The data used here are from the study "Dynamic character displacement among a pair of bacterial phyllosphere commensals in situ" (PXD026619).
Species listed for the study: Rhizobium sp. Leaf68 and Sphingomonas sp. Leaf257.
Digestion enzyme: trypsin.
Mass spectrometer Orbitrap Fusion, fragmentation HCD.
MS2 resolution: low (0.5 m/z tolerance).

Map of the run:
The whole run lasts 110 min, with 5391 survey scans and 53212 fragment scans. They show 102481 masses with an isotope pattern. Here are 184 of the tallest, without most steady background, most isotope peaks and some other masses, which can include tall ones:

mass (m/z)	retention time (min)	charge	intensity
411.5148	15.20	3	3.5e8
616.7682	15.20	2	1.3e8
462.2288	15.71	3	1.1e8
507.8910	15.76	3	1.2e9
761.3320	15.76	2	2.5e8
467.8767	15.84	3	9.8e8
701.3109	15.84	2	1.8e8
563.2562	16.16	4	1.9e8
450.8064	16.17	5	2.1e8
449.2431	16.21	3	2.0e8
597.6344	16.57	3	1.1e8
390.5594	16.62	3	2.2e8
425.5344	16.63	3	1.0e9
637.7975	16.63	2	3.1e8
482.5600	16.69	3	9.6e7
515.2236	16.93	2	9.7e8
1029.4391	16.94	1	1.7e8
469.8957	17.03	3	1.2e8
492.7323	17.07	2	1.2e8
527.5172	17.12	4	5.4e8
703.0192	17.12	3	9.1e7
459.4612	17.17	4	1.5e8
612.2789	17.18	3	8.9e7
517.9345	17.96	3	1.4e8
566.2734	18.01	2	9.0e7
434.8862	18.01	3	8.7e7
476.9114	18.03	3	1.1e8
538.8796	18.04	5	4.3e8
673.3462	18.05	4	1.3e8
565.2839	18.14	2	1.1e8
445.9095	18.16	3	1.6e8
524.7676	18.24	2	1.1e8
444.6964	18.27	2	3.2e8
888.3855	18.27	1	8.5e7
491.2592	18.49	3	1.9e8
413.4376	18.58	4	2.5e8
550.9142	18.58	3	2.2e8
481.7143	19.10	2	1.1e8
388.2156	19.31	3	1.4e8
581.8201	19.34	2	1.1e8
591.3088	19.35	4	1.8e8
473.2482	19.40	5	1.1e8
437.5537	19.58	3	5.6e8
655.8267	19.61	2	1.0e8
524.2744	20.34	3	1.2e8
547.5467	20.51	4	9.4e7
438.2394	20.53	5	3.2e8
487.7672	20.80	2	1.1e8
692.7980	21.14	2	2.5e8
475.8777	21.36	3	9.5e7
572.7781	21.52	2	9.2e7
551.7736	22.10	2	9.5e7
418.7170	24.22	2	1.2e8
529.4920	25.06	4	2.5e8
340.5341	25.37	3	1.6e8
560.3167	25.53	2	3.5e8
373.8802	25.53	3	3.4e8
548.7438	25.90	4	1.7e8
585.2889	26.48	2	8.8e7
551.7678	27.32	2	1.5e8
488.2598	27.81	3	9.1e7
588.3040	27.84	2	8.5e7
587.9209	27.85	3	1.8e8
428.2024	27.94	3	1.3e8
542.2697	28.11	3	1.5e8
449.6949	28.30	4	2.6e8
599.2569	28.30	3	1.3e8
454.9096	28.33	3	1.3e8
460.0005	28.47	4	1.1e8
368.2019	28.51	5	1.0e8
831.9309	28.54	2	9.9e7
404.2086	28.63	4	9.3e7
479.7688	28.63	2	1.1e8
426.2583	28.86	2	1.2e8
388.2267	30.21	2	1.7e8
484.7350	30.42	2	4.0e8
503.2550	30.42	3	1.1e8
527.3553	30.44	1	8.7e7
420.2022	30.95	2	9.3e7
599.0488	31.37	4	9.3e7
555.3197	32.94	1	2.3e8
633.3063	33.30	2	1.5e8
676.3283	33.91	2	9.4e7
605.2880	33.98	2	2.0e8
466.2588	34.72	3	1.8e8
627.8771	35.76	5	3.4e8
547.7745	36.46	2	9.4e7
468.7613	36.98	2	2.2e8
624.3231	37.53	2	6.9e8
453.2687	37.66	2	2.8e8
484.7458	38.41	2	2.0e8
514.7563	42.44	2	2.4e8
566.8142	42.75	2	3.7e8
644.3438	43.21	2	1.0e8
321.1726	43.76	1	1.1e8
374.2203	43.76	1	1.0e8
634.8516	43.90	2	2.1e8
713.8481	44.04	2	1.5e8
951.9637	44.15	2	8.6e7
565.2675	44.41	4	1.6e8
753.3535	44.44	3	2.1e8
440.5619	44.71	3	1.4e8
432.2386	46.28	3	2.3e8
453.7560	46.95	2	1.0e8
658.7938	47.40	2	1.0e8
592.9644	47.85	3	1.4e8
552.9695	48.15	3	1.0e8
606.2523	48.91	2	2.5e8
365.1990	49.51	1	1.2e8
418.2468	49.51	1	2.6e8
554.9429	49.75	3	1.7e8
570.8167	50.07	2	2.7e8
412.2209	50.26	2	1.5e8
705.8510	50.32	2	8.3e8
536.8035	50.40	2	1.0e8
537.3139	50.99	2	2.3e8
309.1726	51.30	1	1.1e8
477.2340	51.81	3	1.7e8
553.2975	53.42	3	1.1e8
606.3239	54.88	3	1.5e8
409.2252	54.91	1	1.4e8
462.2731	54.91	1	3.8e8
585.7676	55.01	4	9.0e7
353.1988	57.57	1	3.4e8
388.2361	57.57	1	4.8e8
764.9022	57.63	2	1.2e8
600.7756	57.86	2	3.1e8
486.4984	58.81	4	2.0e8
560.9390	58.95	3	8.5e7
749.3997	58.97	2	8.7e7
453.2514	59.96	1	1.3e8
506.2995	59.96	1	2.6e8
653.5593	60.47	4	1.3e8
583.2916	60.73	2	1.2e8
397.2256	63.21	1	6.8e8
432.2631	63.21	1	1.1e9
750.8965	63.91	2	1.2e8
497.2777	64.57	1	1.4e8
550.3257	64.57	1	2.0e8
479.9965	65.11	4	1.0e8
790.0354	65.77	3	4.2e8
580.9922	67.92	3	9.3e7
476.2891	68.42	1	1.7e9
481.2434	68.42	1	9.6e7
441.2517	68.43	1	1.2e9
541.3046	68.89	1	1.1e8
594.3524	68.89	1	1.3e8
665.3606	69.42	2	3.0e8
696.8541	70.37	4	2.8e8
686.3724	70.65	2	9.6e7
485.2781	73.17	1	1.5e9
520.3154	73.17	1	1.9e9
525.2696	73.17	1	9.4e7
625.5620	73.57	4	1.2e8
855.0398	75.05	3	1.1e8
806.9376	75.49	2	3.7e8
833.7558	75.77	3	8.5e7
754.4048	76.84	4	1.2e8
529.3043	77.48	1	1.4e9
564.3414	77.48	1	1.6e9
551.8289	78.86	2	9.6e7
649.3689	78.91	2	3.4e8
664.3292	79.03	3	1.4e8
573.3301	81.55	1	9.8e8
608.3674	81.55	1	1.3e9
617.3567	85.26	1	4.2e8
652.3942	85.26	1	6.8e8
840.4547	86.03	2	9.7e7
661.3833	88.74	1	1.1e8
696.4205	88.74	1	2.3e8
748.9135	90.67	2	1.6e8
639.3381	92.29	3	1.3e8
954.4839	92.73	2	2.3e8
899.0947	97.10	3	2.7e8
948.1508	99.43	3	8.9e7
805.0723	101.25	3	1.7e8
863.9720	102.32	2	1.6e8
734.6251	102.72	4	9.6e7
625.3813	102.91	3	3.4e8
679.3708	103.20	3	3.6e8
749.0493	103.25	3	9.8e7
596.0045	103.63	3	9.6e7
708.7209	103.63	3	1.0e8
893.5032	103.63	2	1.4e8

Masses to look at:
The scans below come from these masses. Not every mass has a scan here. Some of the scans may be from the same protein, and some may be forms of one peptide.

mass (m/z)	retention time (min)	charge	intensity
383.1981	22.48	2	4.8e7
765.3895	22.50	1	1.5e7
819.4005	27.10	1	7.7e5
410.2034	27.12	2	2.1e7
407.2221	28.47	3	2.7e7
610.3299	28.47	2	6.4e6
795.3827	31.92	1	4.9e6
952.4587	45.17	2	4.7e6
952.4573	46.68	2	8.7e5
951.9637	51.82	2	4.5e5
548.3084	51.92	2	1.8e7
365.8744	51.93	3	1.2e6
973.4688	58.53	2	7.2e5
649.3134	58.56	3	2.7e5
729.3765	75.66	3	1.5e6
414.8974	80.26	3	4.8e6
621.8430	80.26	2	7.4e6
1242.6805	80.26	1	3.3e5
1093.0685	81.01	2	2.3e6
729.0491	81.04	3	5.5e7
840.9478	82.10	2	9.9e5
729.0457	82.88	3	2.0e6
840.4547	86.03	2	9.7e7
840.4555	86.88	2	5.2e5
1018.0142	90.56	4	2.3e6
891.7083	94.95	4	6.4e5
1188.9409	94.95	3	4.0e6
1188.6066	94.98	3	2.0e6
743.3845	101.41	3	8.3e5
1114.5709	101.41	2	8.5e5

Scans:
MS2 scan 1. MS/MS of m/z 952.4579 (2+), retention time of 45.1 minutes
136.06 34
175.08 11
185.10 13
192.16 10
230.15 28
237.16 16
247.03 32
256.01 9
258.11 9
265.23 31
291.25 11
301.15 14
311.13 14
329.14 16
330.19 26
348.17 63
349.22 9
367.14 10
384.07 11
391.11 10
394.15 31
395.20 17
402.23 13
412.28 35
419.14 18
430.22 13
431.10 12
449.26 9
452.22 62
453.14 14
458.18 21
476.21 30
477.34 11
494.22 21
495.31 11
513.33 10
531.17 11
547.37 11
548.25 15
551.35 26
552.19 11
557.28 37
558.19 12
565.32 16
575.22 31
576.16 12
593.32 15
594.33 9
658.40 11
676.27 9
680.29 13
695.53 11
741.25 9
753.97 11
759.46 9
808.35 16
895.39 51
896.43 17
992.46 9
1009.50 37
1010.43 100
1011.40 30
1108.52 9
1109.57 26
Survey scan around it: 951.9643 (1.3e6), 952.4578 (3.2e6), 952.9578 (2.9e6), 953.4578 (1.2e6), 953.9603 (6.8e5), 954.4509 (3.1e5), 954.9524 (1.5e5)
Fragment annotation:
ion	m/z
y9	1010.43
b3-H2O	348.17
y4	452.22
y8	895.39
b10	1009.50
b2-H2O	247.03
b2	265.23
b6-H2O	575.22
b5-H2O	476.21
y9 iso1	1011.40
y5	551.35
y10	1109.57
b5	494.22
b4-H2O	419.14
y8 iso1	896.43
y3	395.20
a2	237.16
a6	565.32
y7	808.35
b6	593.32
y4 iso1	453.14
y6	680.29
b6-H2O iso1	576.16
y5 iso1	552.19
b5-H2O iso1	477.34
y1	175.08
b10-NH3 or y9-H2O	992.46
b7-H2O	676.27
Assignment: YTTAGVTTVN[+0.9840]SQEVGGYR
Confidence in the match: 90%
Protein: Porin family protein (HKX05_00435, A0ABX1UCB0, Sphingomonas sanguinis)

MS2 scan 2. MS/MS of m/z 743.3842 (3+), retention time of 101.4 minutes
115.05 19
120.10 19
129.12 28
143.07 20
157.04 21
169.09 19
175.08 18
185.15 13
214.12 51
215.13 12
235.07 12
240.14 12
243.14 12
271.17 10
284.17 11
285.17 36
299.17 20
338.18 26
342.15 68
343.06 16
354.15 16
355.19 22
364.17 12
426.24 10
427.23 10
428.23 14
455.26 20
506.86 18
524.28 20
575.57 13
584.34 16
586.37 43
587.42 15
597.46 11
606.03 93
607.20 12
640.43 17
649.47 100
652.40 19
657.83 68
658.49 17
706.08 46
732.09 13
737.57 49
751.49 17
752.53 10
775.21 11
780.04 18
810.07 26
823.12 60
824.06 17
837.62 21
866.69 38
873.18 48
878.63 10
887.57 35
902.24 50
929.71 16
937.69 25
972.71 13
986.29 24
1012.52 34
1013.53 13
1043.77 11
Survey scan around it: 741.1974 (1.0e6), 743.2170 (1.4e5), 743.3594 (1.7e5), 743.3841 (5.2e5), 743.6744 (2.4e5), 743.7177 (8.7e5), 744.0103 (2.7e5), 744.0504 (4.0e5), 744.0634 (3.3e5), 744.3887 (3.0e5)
Fragment annotation:
ion	m/z
y11++	649.47
y10++	606.03
b4	342.15
y14++	823.12
b2	214.12
prec-H2O+++	737.57
y12++	706.08
b3	285.17
y15++	887.57
a1	129.12
y2	338.18
b1 or y1-H2O	157.04
b5	455.26
y4	524.28
F immonium	120.10
y5	652.40
b15-H2O++	780.04
y1	175.08
y6	751.49
y11-H2O++	640.43
b6	584.34
y17++	972.71
y6 iso1	752.53
a5 or y11-H2O+++	427.23
Assignment: [+43.0058]-LGAGLEYAISPNTFVKGEYR
Confidence in the match: 90%
Protein: Porin family protein (HKX05_00435, A0ABX1UCB0, Sphingomonas sanguinis)

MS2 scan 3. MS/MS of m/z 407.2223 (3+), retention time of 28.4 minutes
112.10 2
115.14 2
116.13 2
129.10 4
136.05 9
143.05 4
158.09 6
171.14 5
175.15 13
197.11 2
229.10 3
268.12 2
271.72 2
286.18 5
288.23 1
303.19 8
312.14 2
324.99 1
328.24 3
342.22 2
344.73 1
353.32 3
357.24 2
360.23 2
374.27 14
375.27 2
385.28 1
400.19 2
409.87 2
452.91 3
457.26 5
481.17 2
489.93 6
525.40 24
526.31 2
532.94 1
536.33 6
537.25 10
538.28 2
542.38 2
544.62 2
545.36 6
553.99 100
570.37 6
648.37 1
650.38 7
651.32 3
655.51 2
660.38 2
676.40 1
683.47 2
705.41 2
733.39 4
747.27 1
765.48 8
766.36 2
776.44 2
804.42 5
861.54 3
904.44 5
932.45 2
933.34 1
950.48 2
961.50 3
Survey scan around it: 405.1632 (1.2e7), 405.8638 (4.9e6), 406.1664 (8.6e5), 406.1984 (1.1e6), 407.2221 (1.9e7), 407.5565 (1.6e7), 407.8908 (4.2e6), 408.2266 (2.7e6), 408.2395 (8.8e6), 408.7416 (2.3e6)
Fragment annotation:
ion	m/z
y11++	553.99
y10++	525.40
y4	374.27
y1	175.15
y5	537.25
Y immonium	136.05
y3	303.19
y7	765.48
y6	650.38
y9++	489.93
b6	570.37
y1-NH3	158.09
b2	171.14
y8-NH3	904.44
y9-NH3	961.50
y6 iso1	651.32
b7	683.47
y5 iso1	538.28
y7 iso1	766.36
y4-NH3	357.24
y4 iso1	375.27
Assignment: LGAGRDLYAGAR
Confidence in the match: 99%
Protein: Porin family protein (HKX05_00435, A0ABX1UCB0, Sphingomonas sanguinis)

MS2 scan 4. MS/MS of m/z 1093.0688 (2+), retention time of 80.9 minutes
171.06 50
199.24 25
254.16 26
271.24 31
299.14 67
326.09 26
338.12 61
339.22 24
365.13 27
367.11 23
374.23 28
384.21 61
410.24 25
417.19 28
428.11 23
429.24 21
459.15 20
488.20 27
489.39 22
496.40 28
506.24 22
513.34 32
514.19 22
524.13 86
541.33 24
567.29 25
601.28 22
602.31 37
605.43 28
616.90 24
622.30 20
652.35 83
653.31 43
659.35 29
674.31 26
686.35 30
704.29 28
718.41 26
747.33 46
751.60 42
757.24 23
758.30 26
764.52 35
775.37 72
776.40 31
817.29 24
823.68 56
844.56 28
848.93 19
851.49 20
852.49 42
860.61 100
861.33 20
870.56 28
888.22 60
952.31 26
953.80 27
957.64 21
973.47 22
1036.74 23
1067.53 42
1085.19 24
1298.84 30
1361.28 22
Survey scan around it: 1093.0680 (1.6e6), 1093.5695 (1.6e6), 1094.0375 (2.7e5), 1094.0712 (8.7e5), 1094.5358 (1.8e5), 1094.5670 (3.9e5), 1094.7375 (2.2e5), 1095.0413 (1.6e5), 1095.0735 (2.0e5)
Compared with scan 2, this peptide measures about 43.01 Da lighter. The peaks in common include that scan's y2, y4 and y5. Shifted by that mass: scan 2's b2 to 171.06, b4 to 299.14, b6 to 541.33.
Fragment annotation:
ion	m/z
y4	524.13
y5	652.35
b8	775.37
b4	299.14
y2	338.12
a5	384.21
b2	171.06
a8	747.33
y5 iso1	653.31
b8 iso1	776.40
b7-H2O	686.35
b7	704.29
b9-H2O	870.56
b6	541.33
y19++	1036.74
y4-H2O	506.24
Assignment: LGAGLEYAISPNTFVKGEYR
Confidence in the match: 98%
Protein: Porin family protein (HKX05_00435, A0ABX1UCB0, Sphingomonas sanguinis)

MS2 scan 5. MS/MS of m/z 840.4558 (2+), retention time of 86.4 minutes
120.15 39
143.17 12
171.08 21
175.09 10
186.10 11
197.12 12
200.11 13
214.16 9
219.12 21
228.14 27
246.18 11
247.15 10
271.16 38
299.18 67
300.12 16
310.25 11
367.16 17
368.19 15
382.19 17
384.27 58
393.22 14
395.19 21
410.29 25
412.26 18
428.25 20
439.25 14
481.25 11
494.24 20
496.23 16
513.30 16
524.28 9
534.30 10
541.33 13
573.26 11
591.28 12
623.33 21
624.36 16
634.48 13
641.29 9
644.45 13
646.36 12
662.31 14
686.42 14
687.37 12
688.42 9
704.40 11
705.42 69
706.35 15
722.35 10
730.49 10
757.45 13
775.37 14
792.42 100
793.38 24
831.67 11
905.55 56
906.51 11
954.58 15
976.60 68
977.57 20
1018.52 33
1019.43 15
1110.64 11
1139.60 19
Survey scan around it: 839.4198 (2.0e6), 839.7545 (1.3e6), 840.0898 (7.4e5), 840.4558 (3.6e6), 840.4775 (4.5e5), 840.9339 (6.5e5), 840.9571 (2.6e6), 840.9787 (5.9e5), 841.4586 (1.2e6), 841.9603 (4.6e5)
Against scan 4, this peptide measures about 505.23 Da lighter. Recurring here: scan 4's b2, b4, b6, b7 and b8.
Fragment annotation:
ion	m/z
y7	792.42
y6	705.42
y9	976.60
b4	299.18
a5	384.27
y8	905.55
F immonium	120.15
a4	271.16
y2-H2O	228.14
y7 iso1	793.38
b2	171.08
y9 iso1	977.57
y4	494.24
y10	1139.60
b5	412.26
a6	513.30
y6 iso1	706.35
b7-H2O	686.42
b8	775.37
y3	393.22
b8-H2O	757.45
b6	541.33
a2	143.17
y5-NH3	591.28
y8 iso1	906.51
prec-H2O++	831.67
y2	246.18
b7	704.40
a3	214.16
Assignment: LGAGLEYAISPNTFVK
Confidence in the match: 99%
Protein: Porin family protein (HKX05_00435, A0ABX1UCB0, Sphingomonas sanguinis)

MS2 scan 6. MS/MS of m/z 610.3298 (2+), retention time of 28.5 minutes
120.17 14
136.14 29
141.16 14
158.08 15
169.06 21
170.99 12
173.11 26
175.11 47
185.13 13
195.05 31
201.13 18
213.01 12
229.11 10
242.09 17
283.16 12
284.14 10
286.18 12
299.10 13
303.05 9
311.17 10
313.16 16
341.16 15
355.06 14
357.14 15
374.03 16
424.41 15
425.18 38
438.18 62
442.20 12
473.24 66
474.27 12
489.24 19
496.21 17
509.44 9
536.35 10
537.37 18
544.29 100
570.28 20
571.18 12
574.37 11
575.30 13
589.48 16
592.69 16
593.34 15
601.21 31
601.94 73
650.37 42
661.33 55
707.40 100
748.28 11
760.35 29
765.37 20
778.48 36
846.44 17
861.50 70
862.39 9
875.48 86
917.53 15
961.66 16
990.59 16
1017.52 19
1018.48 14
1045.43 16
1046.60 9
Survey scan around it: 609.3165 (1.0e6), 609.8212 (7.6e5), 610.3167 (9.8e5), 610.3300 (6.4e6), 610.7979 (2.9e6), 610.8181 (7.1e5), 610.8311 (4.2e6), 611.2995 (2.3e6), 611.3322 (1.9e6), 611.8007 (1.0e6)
Same neutral mass as scan 3, at another charge and at about the same time. Shared peaks include scan 3's b2, b6, y1, y3, y5, y6 and y7.
Fragment annotation:
ion	m/z
b5-NH3	438.18
y1	175.11
y6	650.37
prec-H2O++	601.21
Y immonium	136.14
b6	570.28
y7	765.37
a11	1017.52
y5	537.37
b3	242.09
b8	846.44
b11	1045.43
y4-NH3	357.14
b9	917.53
y1-NH3	158.08
b4	299.10
y3-NH3	286.18
b2	170.99
y2-NH3	229.11
b11 iso1	1046.60
y3	303.05
Assignment: LGAGRDLYAGAR
Confidence in the match: 99%
Protein: Porin family protein (HKX05_00435, A0ABX1UCB0, Sphingomonas sanguinis)

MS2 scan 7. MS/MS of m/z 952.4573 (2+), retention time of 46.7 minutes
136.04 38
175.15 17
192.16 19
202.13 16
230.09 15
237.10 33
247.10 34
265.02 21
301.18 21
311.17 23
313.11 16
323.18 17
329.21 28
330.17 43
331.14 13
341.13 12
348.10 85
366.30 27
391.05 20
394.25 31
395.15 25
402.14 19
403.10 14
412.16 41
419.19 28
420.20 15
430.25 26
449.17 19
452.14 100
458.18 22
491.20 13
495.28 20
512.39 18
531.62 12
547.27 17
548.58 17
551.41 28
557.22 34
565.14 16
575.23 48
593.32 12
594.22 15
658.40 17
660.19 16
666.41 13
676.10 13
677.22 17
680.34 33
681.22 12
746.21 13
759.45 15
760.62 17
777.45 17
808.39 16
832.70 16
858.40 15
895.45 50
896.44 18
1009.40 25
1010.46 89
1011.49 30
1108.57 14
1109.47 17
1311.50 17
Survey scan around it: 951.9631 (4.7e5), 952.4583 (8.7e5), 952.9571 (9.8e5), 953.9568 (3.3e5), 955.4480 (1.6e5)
Same precursor as scan 1, but 2 min later. The peaks in common include that scan's y1, y4, y5, y6, y7, y8, y9 and y10.
Fragment annotation:
ion	m/z
y4	452.14
y9	1010.46
b3-H2O	348.10
y8	895.45
b6-H2O	575.23
b2-H2O	247.10
a2	237.10
y6	680.34
y9 iso1	1011.49
y5	551.41
b4-H2O	419.19
b3	366.30
b10	1009.40
b2	265.02
y8 iso1	896.44
y12	1311.50
b8-H2O	777.45
y1	175.15
y10	1109.47
y7	808.39
a7	666.41
b6	593.32
y6 iso1	681.22
Assignment: YTTAGVTTVN[+0.9840]SQEVGGYR
Confidence in the match: 95%
Protein: Porin family protein (HKX05_00435, A0ABX1UCB0, Sphingomonas sanguinis)

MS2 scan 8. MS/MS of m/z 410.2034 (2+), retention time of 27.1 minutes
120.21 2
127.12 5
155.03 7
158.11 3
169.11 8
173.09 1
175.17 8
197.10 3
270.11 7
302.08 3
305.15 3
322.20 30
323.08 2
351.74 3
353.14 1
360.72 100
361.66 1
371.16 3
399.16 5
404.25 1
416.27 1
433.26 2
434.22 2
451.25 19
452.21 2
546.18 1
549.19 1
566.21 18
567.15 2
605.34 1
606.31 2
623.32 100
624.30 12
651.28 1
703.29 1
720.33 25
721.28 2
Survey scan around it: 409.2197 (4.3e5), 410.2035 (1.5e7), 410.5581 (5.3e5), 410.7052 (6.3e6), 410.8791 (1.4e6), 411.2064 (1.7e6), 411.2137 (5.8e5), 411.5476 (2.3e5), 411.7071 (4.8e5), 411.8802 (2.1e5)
Fragment annotation:
ion	m/z
y6++	360.72
y5	623.32
y2	322.20
y6	720.33
y3	451.25
y4	566.21
y5 iso1	624.30
y1	175.17
a2	169.11
b2	197.10
y1-NH3	158.11
y6-H2O++	351.74
y2-NH3	305.15
y6 iso1	721.28
y3-H2O	433.26
y3 iso1	452.21
y5-NH3	606.31
y4 iso1	567.15
Assignment: VPGDEFR
Confidence in the match: 99%
Protein: Porin family protein (HKX05_00435, A0ABX1UCB0, Sphingomonas sanguinis)

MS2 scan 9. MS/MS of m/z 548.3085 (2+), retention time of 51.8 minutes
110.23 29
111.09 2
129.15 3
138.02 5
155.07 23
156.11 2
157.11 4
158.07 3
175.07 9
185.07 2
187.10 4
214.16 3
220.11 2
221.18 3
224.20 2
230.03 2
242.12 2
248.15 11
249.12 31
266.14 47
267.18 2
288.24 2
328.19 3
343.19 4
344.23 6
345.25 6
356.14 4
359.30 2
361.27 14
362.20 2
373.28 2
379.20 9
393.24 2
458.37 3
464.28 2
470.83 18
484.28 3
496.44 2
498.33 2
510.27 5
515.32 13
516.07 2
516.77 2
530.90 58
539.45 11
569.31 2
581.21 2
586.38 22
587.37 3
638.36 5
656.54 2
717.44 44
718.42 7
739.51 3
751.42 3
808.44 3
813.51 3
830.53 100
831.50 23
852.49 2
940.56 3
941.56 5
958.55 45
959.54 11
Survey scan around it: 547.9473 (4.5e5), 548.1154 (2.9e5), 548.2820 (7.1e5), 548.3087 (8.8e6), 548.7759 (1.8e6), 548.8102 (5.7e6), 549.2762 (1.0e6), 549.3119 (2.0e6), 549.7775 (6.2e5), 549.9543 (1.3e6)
Fragment annotation:
ion	m/z
y8	830.53
b2	266.14
y9	958.55
y7	717.44
b2-NH3	249.12
y8 iso1	831.50
y6	586.38
b3-H2O	361.27
y5	515.32
prec-H2O++	539.45
y9 iso1	959.54
b2-H2O	248.15
b3	379.20
y1	175.07
y7 iso1	718.42
y3	345.25
y9-NH3	941.56
b6	638.36
b4	510.27
y1-H2O	157.11
y9-H2O	940.56
b8	808.44
y3-NH3	328.19
y6 iso1	587.37
b7	751.42
y4	458.37
y8-NH3	813.51
y7++	359.30
b5	581.21
y6-NH3	569.31
y2	288.24
Assignment: HQLMAGLGLR
Confidence in the match: 99%
Protein: Porin family protein (HKX05_00435, A0ABX1UCB0, Sphingomonas sanguinis)

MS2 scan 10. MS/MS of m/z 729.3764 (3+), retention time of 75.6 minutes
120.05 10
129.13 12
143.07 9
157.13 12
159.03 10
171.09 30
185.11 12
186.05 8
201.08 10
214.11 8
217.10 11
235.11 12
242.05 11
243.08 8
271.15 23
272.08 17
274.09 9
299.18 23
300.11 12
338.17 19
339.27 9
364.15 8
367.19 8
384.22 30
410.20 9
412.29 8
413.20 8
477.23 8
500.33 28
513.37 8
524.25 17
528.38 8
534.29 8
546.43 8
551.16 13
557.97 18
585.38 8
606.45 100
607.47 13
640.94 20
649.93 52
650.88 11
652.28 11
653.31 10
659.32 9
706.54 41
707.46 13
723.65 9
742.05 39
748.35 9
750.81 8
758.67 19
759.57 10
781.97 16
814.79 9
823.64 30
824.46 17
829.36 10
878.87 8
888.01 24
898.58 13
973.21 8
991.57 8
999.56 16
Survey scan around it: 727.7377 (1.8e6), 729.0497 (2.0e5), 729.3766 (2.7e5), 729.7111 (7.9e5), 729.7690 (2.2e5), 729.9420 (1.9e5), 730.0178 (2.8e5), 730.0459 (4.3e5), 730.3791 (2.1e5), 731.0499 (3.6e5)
Against scan 4, the neutral mass is about 0.98 Da heavier. Recurring here: that scan's b2, b4, y2, y4 and y5.
Fragment annotation:
ion	m/z
y10++	606.45
y11++	649.93
y12++	706.54
y13++	742.05
y14++	823.64
b2	171.09
a5	384.22
y8++	500.33
y15++	888.01
a4 or b6++	271.15
b4	299.18
y2	338.17
y9++	557.97
y4	524.25
y8	999.56
y7	898.58
y1-H2O	157.13
b3	242.05
y5	652.28
F immonium	120.05
prec-H2O+++	723.65
a2	143.07
a3	214.11
b12-H2O++	585.38
y17++	973.21
a6	513.37
y6-H2O++	367.19
b5	412.29
Assignment: LGAGLEYAISPN[+0.9840]TFVKGEYR
Confidence in the match: 98%
Protein: Porin family protein (HKX05_00435, A0ABX1UCB0, Sphingomonas sanguinis)

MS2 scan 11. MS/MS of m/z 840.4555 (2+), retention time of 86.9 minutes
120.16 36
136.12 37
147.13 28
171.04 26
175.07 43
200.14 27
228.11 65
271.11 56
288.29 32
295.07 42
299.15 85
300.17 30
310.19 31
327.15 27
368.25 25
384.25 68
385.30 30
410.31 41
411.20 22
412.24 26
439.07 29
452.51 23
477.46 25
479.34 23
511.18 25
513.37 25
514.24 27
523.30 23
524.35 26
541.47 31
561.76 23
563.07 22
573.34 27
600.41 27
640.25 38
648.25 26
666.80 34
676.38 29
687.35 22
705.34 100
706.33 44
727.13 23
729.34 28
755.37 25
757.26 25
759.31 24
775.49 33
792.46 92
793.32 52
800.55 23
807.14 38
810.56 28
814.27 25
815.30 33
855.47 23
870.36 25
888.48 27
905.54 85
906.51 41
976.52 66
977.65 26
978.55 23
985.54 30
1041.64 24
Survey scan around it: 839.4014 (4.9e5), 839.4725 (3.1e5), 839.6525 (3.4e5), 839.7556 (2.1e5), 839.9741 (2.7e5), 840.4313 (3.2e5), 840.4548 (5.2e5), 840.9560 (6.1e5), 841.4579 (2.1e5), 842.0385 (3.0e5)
The same precursor as scan 5. Recurring here: that scan's b4, b5, b6, b8, y6, y7, y8 and y9.
Fragment annotation:
ion	m/z
y6	705.34
y7	792.46
y8	905.54
b4	299.15
a5	384.25
y9	976.52
y2-H2O	228.11
y7 iso1	793.32
y6 iso1	706.33
y8 iso1	906.51
Y immonium	136.12
F immonium	120.16
b8	775.49
b6	541.47
a7	676.38
y1	147.13
b9	888.48
b5	412.24
b2	171.04
y9 iso1	977.65
y14++	755.37
a6	513.37
b6-H2O	523.30
y6-H2O or b7-NH3	687.35
Assignment: LGAGLEYAISPNTFVK
Confidence in the match: 99%
Protein: Porin family protein (HKX05_00435, A0ABX1UCB0, Sphingomonas sanguinis)

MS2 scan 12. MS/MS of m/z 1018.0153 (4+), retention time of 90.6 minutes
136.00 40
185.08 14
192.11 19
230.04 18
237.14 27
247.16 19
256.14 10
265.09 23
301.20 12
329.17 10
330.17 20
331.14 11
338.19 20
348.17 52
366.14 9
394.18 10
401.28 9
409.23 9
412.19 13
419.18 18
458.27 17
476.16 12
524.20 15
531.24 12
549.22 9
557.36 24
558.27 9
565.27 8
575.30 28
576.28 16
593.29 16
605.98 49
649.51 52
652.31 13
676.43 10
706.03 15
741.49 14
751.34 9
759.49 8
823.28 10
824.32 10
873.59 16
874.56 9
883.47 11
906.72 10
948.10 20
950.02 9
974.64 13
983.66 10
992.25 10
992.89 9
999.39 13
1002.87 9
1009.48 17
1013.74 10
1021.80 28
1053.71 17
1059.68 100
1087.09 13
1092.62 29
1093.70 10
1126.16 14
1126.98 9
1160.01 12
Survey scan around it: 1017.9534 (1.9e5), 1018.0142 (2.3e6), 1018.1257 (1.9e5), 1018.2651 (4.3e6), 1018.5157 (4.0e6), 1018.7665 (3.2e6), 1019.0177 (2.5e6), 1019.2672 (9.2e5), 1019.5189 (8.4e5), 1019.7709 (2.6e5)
Relative to scan 4, the neutral mass is about 1883.91 Da heavier. The peaks in common include scan 4's y2, y4 and y5.
Fragment annotation:
ion	m/z
y29+++	1059.68
y11++	649.51
b3-H2O	348.17
y10++	605.98
Y immonium	136.00
b6-H2O	575.30
a2	237.14
y9++	557.36
b2	265.09
y2	338.19
b2-H2O	247.16
b4-H2O	419.18
b6	593.29
y12++	706.03
y4	524.20
y31+++	1126.16
y13++	741.49
y5	652.31
y8 or b19++	999.39
b5-H2O	476.16
b7-H2O	676.43
y25+++	906.72
prec-H2O++++	1013.74
y6	751.34
b3	366.14
Assignment: YTTAGVTTVNSQEVGGYRLGAGLEYAISPNTFVKGEYR
Confidence in the match: 99%
Protein: Porin family protein (HKX05_00435, A0ABX1UCB0, Sphingomonas sanguinis)

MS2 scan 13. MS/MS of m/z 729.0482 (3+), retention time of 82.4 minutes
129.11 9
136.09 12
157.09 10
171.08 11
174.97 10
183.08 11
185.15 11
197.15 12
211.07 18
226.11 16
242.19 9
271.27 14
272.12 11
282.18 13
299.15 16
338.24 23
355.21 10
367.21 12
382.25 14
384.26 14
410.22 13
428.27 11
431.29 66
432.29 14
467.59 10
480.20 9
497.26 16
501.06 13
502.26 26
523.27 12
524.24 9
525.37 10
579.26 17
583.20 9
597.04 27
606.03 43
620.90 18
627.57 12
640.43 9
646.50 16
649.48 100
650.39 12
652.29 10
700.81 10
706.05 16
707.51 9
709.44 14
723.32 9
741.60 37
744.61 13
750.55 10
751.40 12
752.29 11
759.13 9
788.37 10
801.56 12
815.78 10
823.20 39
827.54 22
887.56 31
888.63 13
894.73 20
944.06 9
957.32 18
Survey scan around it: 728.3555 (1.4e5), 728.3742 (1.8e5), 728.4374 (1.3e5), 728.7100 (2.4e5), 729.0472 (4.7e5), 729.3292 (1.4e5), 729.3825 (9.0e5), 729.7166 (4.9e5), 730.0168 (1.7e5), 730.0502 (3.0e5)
The same neutral mass as scan 4, at another charge. The peaks in common include scan 4's b2, b4, y2 and y5.
Fragment annotation:
ion	m/z
y11++	649.48
y10++	606.03
y14++	823.20
y13++	741.60
y15++	887.56
y2	338.24
y12++	706.05
b4	299.15
Y immonium	136.09
y6	751.40
b6-H2O	523.27
b2	171.08
y1	174.97
y5	652.29
y1-H2O	157.09
y16++	944.06
b3	242.19
prec-H2O+++	723.32
Assignment: LGAGLEYAISPNTFVKGEYR
Confidence in the match: 99%
Protein: Porin family protein (HKX05_00435, A0ABX1UCB0, Sphingomonas sanguinis)

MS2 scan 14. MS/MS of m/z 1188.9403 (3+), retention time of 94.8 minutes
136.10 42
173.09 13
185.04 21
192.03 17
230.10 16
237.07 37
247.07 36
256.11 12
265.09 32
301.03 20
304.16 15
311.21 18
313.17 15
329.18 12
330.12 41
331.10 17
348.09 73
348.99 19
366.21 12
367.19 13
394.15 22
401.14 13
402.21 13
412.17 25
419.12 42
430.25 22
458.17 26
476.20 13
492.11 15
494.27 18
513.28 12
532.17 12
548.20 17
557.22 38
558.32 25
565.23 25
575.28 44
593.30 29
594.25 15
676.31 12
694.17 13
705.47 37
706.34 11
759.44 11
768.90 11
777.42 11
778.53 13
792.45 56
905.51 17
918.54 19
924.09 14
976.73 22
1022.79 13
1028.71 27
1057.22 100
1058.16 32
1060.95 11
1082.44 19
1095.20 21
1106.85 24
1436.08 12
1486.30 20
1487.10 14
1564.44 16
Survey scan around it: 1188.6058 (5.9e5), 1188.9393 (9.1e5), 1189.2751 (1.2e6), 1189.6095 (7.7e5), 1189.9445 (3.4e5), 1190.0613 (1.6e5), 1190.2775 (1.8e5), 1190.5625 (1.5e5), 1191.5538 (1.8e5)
Fragment annotation:
ion	m/z
y20++	1057.22
b3-H2O or b7++	348.09
y7	792.45
b6-H2O	575.28
b4-H2O	419.12
Y immonium	136.10
a2	237.07
y6	705.47
b2-H2O	247.07
b2	265.09
b6	593.30
y19++	1028.71
a6	565.23
y21++	1106.85
y9	976.73
y28++	1486.30
y17++	918.54
y4 or b5	494.27
y8	905.51
y30++	1564.44
b6 iso1	594.25
y26+++	924.09
b7	694.17
b5-H2O or y4-H2O	476.20
b3	366.21
b7-H2O	676.31
y27++	1436.08
b8-H2O	777.42
y6 iso1	706.34
Assignment: YTTAGVTTVNSQEVGGYRLGAGLEYAISPNTFVK at M+1
Confidence in the match: 90%
Protein: Porin family protein (HKX05_00435, A0ABX1UCB0, Sphingomonas sanguinis)

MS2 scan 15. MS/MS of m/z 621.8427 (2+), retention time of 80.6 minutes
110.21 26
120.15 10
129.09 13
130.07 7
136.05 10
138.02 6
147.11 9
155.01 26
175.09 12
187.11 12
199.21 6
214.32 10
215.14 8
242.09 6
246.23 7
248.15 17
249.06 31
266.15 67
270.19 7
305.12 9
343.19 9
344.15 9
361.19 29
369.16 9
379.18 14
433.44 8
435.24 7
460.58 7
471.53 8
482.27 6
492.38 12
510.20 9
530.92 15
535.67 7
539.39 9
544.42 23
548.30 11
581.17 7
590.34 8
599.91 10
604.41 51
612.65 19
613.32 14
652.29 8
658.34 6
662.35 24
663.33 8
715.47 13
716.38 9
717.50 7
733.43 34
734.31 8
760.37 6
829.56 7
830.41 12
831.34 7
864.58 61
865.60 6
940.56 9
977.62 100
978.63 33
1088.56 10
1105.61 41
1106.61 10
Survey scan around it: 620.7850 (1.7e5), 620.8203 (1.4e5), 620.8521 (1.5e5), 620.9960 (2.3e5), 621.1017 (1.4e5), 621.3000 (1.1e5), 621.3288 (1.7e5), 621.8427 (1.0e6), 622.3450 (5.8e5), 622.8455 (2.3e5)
Against scan 9, the neutral mass is about 147.07 Da heavier. The peaks in common include that scan's b2, b3, b4 and b5. Moved by the same mass: scan 9's y2 to 435.24 (y3 here), y3 to 492.38 (y4 here), y5 to 662.35 (y6 here), y6 to 733.43 (y7 here), y7 to 864.58 (y8 here).
Fragment annotation:
ion	m/z
y9	977.62
b2	266.15
y8	864.58
y10	1105.61
y7	733.43
y9 iso1	978.63
b2-NH3	249.06
b3-H2O	361.19
y6	662.35
prec-H2O++	612.65
b2-H2O	248.15
b3	379.18
y7-H2O	715.47
y4	492.38
y10-NH3	1088.56
F immonium	120.15
y10 iso1	1106.61
b4	510.20
b10++	539.39
y2-NH3	305.12
y6 iso1	663.33
y3	435.24
b5	581.17
a4	482.27
y8 iso1	865.60
Assignment: HQLMAGLGLRF
Confidence in the match: 99%
Protein: Porin family protein (HKX05_00435, A0ABX1UCB0, Sphingomonas sanguinis)

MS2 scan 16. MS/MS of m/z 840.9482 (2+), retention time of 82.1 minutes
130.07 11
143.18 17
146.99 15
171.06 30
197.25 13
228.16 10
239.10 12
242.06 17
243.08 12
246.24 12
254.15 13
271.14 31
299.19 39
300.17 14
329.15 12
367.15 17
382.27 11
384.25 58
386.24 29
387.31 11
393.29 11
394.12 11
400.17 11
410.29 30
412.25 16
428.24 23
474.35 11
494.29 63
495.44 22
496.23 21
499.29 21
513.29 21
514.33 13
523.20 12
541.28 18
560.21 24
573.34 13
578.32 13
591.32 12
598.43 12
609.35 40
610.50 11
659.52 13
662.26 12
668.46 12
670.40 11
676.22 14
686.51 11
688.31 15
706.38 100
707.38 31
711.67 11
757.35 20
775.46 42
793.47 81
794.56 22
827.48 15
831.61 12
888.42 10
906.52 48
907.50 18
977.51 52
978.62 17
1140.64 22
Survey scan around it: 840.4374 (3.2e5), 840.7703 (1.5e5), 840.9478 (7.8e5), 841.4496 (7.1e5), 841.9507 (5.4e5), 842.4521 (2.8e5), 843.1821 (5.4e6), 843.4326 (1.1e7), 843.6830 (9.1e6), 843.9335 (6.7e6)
Relative to scan 5, the neutral mass is about 0.98 Da heavier. Shared peaks include scan 5's b2, b4, b5, b6, b8, y2, y3 and y4.
Fragment annotation:
ion	m/z
y6	706.38
y7	793.47
y4	494.29
a5	384.25
y9	977.51
y8	906.52
b8	775.46
y5	609.35
b4	299.19
y6 iso1	707.38
b2	171.06
y10	1140.64
y4 iso1	495.44
y7 iso1	794.56
a6	513.29
b8-H2O	757.35
b6	541.28
y8 iso1	907.50
y9 iso1	978.62
a2	143.18
b3	242.06
b5	412.25
y1	146.99
y2	246.24
y5-H2O	591.32
y5 iso1	610.50
y3	393.29
y1-NH3	130.07
b9	888.42
y2-H2O	228.16
Assignment: LGAGLEYAISPN[+0.9840]TFVK
Confidence in the match: 98%
Protein: Porin family protein (HKX05_00435, A0ABX1UCB0, Sphingomonas sanguinis)

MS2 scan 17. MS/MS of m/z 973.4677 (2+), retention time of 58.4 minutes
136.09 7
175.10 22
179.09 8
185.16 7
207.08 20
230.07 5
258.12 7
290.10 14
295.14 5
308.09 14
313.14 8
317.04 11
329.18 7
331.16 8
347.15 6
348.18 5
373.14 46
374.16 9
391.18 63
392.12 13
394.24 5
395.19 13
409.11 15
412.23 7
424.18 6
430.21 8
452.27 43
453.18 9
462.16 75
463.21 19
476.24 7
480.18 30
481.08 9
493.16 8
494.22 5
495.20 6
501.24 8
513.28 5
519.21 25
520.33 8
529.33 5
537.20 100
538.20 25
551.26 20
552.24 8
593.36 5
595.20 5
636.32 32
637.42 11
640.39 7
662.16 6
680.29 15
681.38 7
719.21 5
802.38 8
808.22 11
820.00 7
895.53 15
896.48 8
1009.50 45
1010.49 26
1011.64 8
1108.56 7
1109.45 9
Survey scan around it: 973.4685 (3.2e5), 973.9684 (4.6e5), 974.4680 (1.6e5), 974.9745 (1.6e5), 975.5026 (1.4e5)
Relative to scan 1, the neutral mass is about 42.02 Da heavier. Shared peaks include scan 1's y1, y3, y4, y5, y6 and y8.
Fragment annotation:
ion	m/z
b5	537.20
b4-H2O	462.16
b3-H2O	391.18
y9	1009.50
y4	452.27
b6	636.32
b4	480.18
y9 iso1	1010.49
b5 iso1	538.20
b5-H2O	519.21
y1	175.10
y5	551.26
b1	207.08
b4-H2O iso1	463.21
y8	895.53
b3	409.11
y6	680.29
b2-H2O	290.10
b2	308.09
y3	395.19
b3-H2O iso1	392.12
b6 iso1	637.42
b4 iso1	481.08
y4 iso1	453.18
y5 iso1	552.24
a1	179.09
b5-H2O iso1	520.33
y8 iso1	896.48
y10	1108.56
Y immonium	136.09
y16++	820.00
y6 iso1	681.38
b7-H2O	719.21
Assignment: [+43.0058]-YTTAGVTTVNSQEVGGYR
Confidence in the match: 90%
Protein: Porin family protein (HKX05_00435, A0ABX1UCB0, Sphingomonas sanguinis)

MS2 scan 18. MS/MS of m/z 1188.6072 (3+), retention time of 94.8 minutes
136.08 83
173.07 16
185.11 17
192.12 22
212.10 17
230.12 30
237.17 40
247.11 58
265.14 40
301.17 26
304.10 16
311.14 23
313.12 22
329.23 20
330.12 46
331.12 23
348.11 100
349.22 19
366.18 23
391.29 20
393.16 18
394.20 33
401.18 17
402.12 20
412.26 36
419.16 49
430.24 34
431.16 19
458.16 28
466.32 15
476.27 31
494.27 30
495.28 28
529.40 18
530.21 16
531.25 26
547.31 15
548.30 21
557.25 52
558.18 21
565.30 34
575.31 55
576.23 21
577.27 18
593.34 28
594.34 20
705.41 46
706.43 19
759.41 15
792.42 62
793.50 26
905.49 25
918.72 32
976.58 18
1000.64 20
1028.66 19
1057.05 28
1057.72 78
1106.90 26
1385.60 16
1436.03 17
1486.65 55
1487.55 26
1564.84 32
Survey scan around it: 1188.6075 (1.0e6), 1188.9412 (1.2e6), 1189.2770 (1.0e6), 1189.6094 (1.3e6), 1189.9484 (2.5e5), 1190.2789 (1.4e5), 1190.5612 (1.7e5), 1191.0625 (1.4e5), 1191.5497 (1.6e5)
Against scan 12, this peptide measures about 505.23 Da lighter. The peaks in common include that scan's b2, b3 and b6.
Fragment annotation:
ion	m/z
Y immonium	136.08
y7	792.42
b2-H2O	247.11
b6-H2O	575.31
y28++	1486.65
b4-H2O	419.16
y6	705.41
b2	265.14
a2	237.17
a6	565.30
y17++	918.72
b5-H2O or y4-H2O	476.27
y4 or b5	494.27
b6	593.34
y20++	1057.05
y21++	1106.90
y7 iso1	793.50
y8	905.49
b3	366.18
b11++	548.30
b6-H2O iso1	576.23
y19++	1028.66
y6 iso1	706.43
y9	976.58
y3	393.16
y27++	1436.03
y26++	1385.60
Assignment: YTTAGVTTVNSQEVGGYRLGAGLEYAISPNTFVK
Confidence in the match: 90%
Protein: Porin family protein (HKX05_00435, A0ABX1UCB0, Sphingomonas sanguinis)

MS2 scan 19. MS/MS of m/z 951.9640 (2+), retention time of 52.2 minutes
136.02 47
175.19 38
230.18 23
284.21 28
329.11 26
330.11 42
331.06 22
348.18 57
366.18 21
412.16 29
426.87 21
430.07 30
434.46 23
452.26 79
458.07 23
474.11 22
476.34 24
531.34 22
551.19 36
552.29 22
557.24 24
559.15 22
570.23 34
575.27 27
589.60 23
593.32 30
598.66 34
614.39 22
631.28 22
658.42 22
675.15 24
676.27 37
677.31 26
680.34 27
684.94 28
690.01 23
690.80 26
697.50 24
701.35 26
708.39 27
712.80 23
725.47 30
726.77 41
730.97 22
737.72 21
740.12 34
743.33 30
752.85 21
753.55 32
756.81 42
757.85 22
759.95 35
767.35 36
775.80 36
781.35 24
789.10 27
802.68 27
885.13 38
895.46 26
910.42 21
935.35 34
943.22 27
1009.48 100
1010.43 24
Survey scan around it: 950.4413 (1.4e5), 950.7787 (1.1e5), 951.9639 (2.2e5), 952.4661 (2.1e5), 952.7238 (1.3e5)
Against scan 7, this peptide measures about 0.99 Da lighter. Shared peaks include scan 7's b3, b6, y1, y4, y5, y6 and y8.
Fragment annotation:
ion	m/z
y9	1009.48
y4	452.26
b3-H2O	348.18
y1	175.19
b7-H2O	676.27
y5	551.19
b6	593.32
b6-H2O	575.27
prec-H2O++	943.22
y6	680.34
y8	895.46
y9 iso1	1010.43
b5-H2O	476.34
b3	366.18
Assignment: YTTAGVTTVNSQEVGGYR
Confidence in the match: 90%
Protein: Porin family protein (HKX05_00435, A0ABX1UCB0, Sphingomonas sanguinis)

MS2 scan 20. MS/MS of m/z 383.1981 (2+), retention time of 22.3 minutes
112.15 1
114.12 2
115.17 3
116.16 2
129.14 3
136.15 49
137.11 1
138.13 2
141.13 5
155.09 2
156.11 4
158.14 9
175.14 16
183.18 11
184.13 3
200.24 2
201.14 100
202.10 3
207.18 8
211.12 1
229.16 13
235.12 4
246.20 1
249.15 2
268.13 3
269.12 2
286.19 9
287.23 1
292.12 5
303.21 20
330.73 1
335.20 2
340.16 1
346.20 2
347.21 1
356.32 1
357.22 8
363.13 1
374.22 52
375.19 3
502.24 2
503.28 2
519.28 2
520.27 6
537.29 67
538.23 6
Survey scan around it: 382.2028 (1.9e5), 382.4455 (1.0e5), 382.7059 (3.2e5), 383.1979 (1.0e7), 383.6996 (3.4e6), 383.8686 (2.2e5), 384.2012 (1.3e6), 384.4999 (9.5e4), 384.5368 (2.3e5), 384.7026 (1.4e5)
Compared with scan 6, this peptide measures about 454.26 Da lighter. The peaks in common include that scan's y1, y3 and y5.
Fragment annotation:
ion	m/z
a2	201.14
y5	537.29
Y immonium	136.15
y3	303.21
y1	175.14
b2	229.16
y3-NH3	286.19
y1-NH3	158.14
y4-NH3	357.22
y5 iso1	538.23
b5-H2O	502.24
Assignment: DLYAGAR
Confidence in the match: 90%
Protein: Porin family protein (HKX05_00435, A0ABX1UCB0, Sphingomonas sanguinis)

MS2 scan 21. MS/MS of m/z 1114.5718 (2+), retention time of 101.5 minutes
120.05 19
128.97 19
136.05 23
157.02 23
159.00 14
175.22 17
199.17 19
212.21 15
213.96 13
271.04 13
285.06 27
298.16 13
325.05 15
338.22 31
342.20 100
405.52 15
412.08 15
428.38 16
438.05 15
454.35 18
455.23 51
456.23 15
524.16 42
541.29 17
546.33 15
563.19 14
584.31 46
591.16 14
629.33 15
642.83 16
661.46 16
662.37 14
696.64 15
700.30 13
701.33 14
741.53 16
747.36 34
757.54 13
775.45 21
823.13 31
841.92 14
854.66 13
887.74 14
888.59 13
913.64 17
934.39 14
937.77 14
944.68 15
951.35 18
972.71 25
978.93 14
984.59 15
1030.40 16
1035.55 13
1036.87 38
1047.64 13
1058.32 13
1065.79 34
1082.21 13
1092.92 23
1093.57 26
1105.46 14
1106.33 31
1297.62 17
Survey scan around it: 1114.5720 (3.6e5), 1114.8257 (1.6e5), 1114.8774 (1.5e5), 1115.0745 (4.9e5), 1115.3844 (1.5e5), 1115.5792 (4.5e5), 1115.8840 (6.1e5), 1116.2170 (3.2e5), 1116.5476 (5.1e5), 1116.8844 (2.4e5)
Same neutral mass as scan 2, at another charge and at about the same time. The peaks in common include that scan's b4, b5, b6, y1, y2, y4, y14++ and y17++.
Fragment annotation:
ion	m/z
b4	342.20
b5	455.23
b6	584.31
y4	524.16
y19++	1036.87
b7	747.36
y2	338.22
y14++	823.13
b3	285.06
y17++	972.71
Y immonium	136.05
b1	157.02
F immonium	120.05
y11	1297.62
y1	175.22
y13++	741.53
b5 iso1	456.23
prec-H2O++	1105.46
b2	213.96
Assignment: [+43.0058]-LGAGLEYAISPNTFVKGEYR
Confidence in the match: 90%
Protein: Porin family protein (HKX05_00435, A0ABX1UCB0, Sphingomonas sanguinis)

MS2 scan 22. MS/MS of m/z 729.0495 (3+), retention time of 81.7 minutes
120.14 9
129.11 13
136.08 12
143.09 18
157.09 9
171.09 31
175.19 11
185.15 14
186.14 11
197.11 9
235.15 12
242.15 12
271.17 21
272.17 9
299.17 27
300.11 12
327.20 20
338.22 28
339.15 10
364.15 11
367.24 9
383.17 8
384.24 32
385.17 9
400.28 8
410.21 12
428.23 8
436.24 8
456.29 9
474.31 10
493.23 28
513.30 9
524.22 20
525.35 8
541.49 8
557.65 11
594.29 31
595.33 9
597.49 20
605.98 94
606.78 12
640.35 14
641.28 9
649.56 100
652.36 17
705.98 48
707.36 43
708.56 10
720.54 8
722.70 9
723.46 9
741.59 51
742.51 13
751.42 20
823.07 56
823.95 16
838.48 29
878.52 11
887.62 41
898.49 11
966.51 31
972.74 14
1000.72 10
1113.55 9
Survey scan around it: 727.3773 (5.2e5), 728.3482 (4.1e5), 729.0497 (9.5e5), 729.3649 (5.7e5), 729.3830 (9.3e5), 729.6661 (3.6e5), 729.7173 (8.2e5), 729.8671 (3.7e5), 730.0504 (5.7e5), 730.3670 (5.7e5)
Same neutral mass as scan 4, at another charge. Recurring here: scan 4's b2, b4, y2, y4 and y5.
Fragment annotation:
ion	m/z
y11++	649.56
y10++	605.98
y14++	823.07
y13++	741.59
y12++	705.98
y15++	887.62
a5	384.24
b12++	594.29
b2	171.09
y2	338.22
b4	299.17
a4 or b6++	271.17
y4	524.22
y6	751.42
a2	143.09
y5	652.36
y17++	972.74
Y immonium	136.08
b3	242.15
y1	175.19
y7	898.49
y9	1113.55
F immonium	120.14
y1-H2O	157.09
a6	513.30
y4 iso1	525.35
Assignment: LGAGLEYAISPNTFVKGEYR
Confidence in the match: 99%
Protein: Porin family protein (HKX05_00435, A0ABX1UCB0, Sphingomonas sanguinis)

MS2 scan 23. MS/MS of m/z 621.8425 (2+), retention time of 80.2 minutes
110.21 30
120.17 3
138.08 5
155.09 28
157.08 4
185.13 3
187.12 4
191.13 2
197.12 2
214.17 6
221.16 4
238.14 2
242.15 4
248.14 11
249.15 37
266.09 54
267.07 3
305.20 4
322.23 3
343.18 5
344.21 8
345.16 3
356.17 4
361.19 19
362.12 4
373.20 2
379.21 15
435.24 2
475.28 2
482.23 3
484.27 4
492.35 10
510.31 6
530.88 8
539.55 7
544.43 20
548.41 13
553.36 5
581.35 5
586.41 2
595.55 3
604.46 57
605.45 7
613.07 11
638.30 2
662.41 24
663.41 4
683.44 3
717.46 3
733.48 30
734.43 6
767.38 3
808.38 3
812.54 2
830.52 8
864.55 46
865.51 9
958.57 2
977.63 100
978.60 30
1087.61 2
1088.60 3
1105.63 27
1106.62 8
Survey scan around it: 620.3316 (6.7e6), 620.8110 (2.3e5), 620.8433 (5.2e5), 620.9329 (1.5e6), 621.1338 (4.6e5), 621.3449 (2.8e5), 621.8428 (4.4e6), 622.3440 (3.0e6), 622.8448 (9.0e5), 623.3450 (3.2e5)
Same precursor as scan 15 and at about the same time. Recurring here: scan 15's b5, y3, y4, y6, y7, y8, y9 and y10.
Fragment annotation:
ion	m/z
y9	977.63
b2	266.09
y8	864.55
b2-NH3	249.15
y7	733.48
y9 iso1	978.60
y10	1105.63
y6	662.41
b3-H2O	361.19
b3	379.21
b2-H2O	248.14
prec-H2O++	613.07
y4	492.35
y8 iso1	865.51
y10 iso1	1106.62
b4	510.31
b5	581.35
y2-NH3	305.20
y6 iso1	663.41
y10-NH3	1088.60
a4	482.23
b8	808.38
F immonium	120.17
y2	322.23
a2	238.14
y3	435.24
b6	638.30
y10-H2O	1087.61
y4-NH3	475.28
Assignment: HQLMAGLGLRF
Confidence in the match: 99%
Protein: Porin family protein (HKX05_00435, A0ABX1UCB0, Sphingomonas sanguinis)

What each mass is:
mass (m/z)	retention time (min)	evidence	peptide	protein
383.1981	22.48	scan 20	DLYAGAR	Porin family protein (A0ABX1UCB0)
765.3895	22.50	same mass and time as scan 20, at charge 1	DLYAGAR	Porin family protein (A0ABX1UCB0)
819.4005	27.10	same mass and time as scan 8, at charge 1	VPGDEFR	Porin family protein (A0ABX1UCB0)
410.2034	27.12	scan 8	VPGDEFR	Porin family protein (A0ABX1UCB0)
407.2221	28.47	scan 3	LGAGRDLYAGAR	Porin family protein (A0ABX1UCB0)
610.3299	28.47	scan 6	LGAGRDLYAGAR	Porin family protein (A0ABX1UCB0)
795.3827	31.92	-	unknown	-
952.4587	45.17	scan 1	YTTAGVTTVN[+0.9840]SQEVGGYR	Porin family protein (A0ABX1UCB0)
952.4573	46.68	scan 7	YTTAGVTTVN[+0.9840]SQEVGGYR	Porin family protein (A0ABX1UCB0)
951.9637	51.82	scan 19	YTTAGVTTVNSQEVGGYR	Porin family protein (A0ABX1UCB0)
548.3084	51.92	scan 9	HQLMAGLGLR	Porin family protein (A0ABX1UCB0)
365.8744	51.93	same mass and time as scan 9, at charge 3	HQLMAGLGLR	Porin family protein (A0ABX1UCB0)
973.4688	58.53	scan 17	[+43.0058]-YTTAGVTTVNSQEVGGYR	Porin family protein (A0ABX1UCB0)
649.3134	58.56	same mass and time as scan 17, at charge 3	[+43.0058]-YTTAGVTTVNSQEVGGYR	Porin family protein (A0ABX1UCB0)
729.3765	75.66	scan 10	LGAGLEYAISPN[+0.9840]TFVKGEYR	Porin family protein (A0ABX1UCB0)
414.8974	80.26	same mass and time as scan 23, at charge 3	HQLMAGLGLRF	Porin family protein (A0ABX1UCB0)
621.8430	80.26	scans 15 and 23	HQLMAGLGLRF	Porin family protein (A0ABX1UCB0)
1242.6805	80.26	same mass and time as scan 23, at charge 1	HQLMAGLGLRF	Porin family protein (A0ABX1UCB0)
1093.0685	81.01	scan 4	LGAGLEYAISPNTFVKGEYR	Porin family protein (A0ABX1UCB0)
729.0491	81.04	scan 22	LGAGLEYAISPNTFVKGEYR	Porin family protein (A0ABX1UCB0)
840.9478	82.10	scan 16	LGAGLEYAISPN[+0.9840]TFVK	Porin family protein (A0ABX1UCB0)
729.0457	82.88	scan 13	LGAGLEYAISPNTFVKGEYR	Porin family protein (A0ABX1UCB0)
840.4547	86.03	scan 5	LGAGLEYAISPNTFVK	Porin family protein (A0ABX1UCB0)
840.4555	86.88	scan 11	LGAGLEYAISPNTFVK	Porin family protein (A0ABX1UCB0)
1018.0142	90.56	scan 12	YTTAGVTTVNSQEVGGYRLGAGLEYAISPNTFVKGEYR	Porin family protein (A0ABX1UCB0)
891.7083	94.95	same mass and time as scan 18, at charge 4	YTTAGVTTVNSQEVGGYRLGAGLEYAISPNTFVK	Porin family protein (A0ABX1UCB0)
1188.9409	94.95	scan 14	YTTAGVTTVNSQEVGGYRLGAGLEYAISPNTFVK at M+1	Porin family protein (A0ABX1UCB0)
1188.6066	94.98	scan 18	YTTAGVTTVNSQEVGGYRLGAGLEYAISPNTFVK	Porin family protein (A0ABX1UCB0)
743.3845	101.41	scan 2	[+43.0058]-LGAGLEYAISPNTFVKGEYR	Porin family protein (A0ABX1UCB0)
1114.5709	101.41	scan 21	[+43.0058]-LGAGLEYAISPNTFVKGEYR	Porin family protein (A0ABX1UCB0)

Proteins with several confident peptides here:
- Scans 1, 2, 3, 4, 5, 6, 7, 8, 9, 10, 11, 12, 13, 14, 15, 16, 17, 18, 19, 20, 21, 22 and 23: 10 peptides of Porin family protein (HKX05_00435, A0ABX1UCB0, Sphingomonas sanguinis). These scans cover residues 94-112, 138-175 and 192-202 of its 202 residues.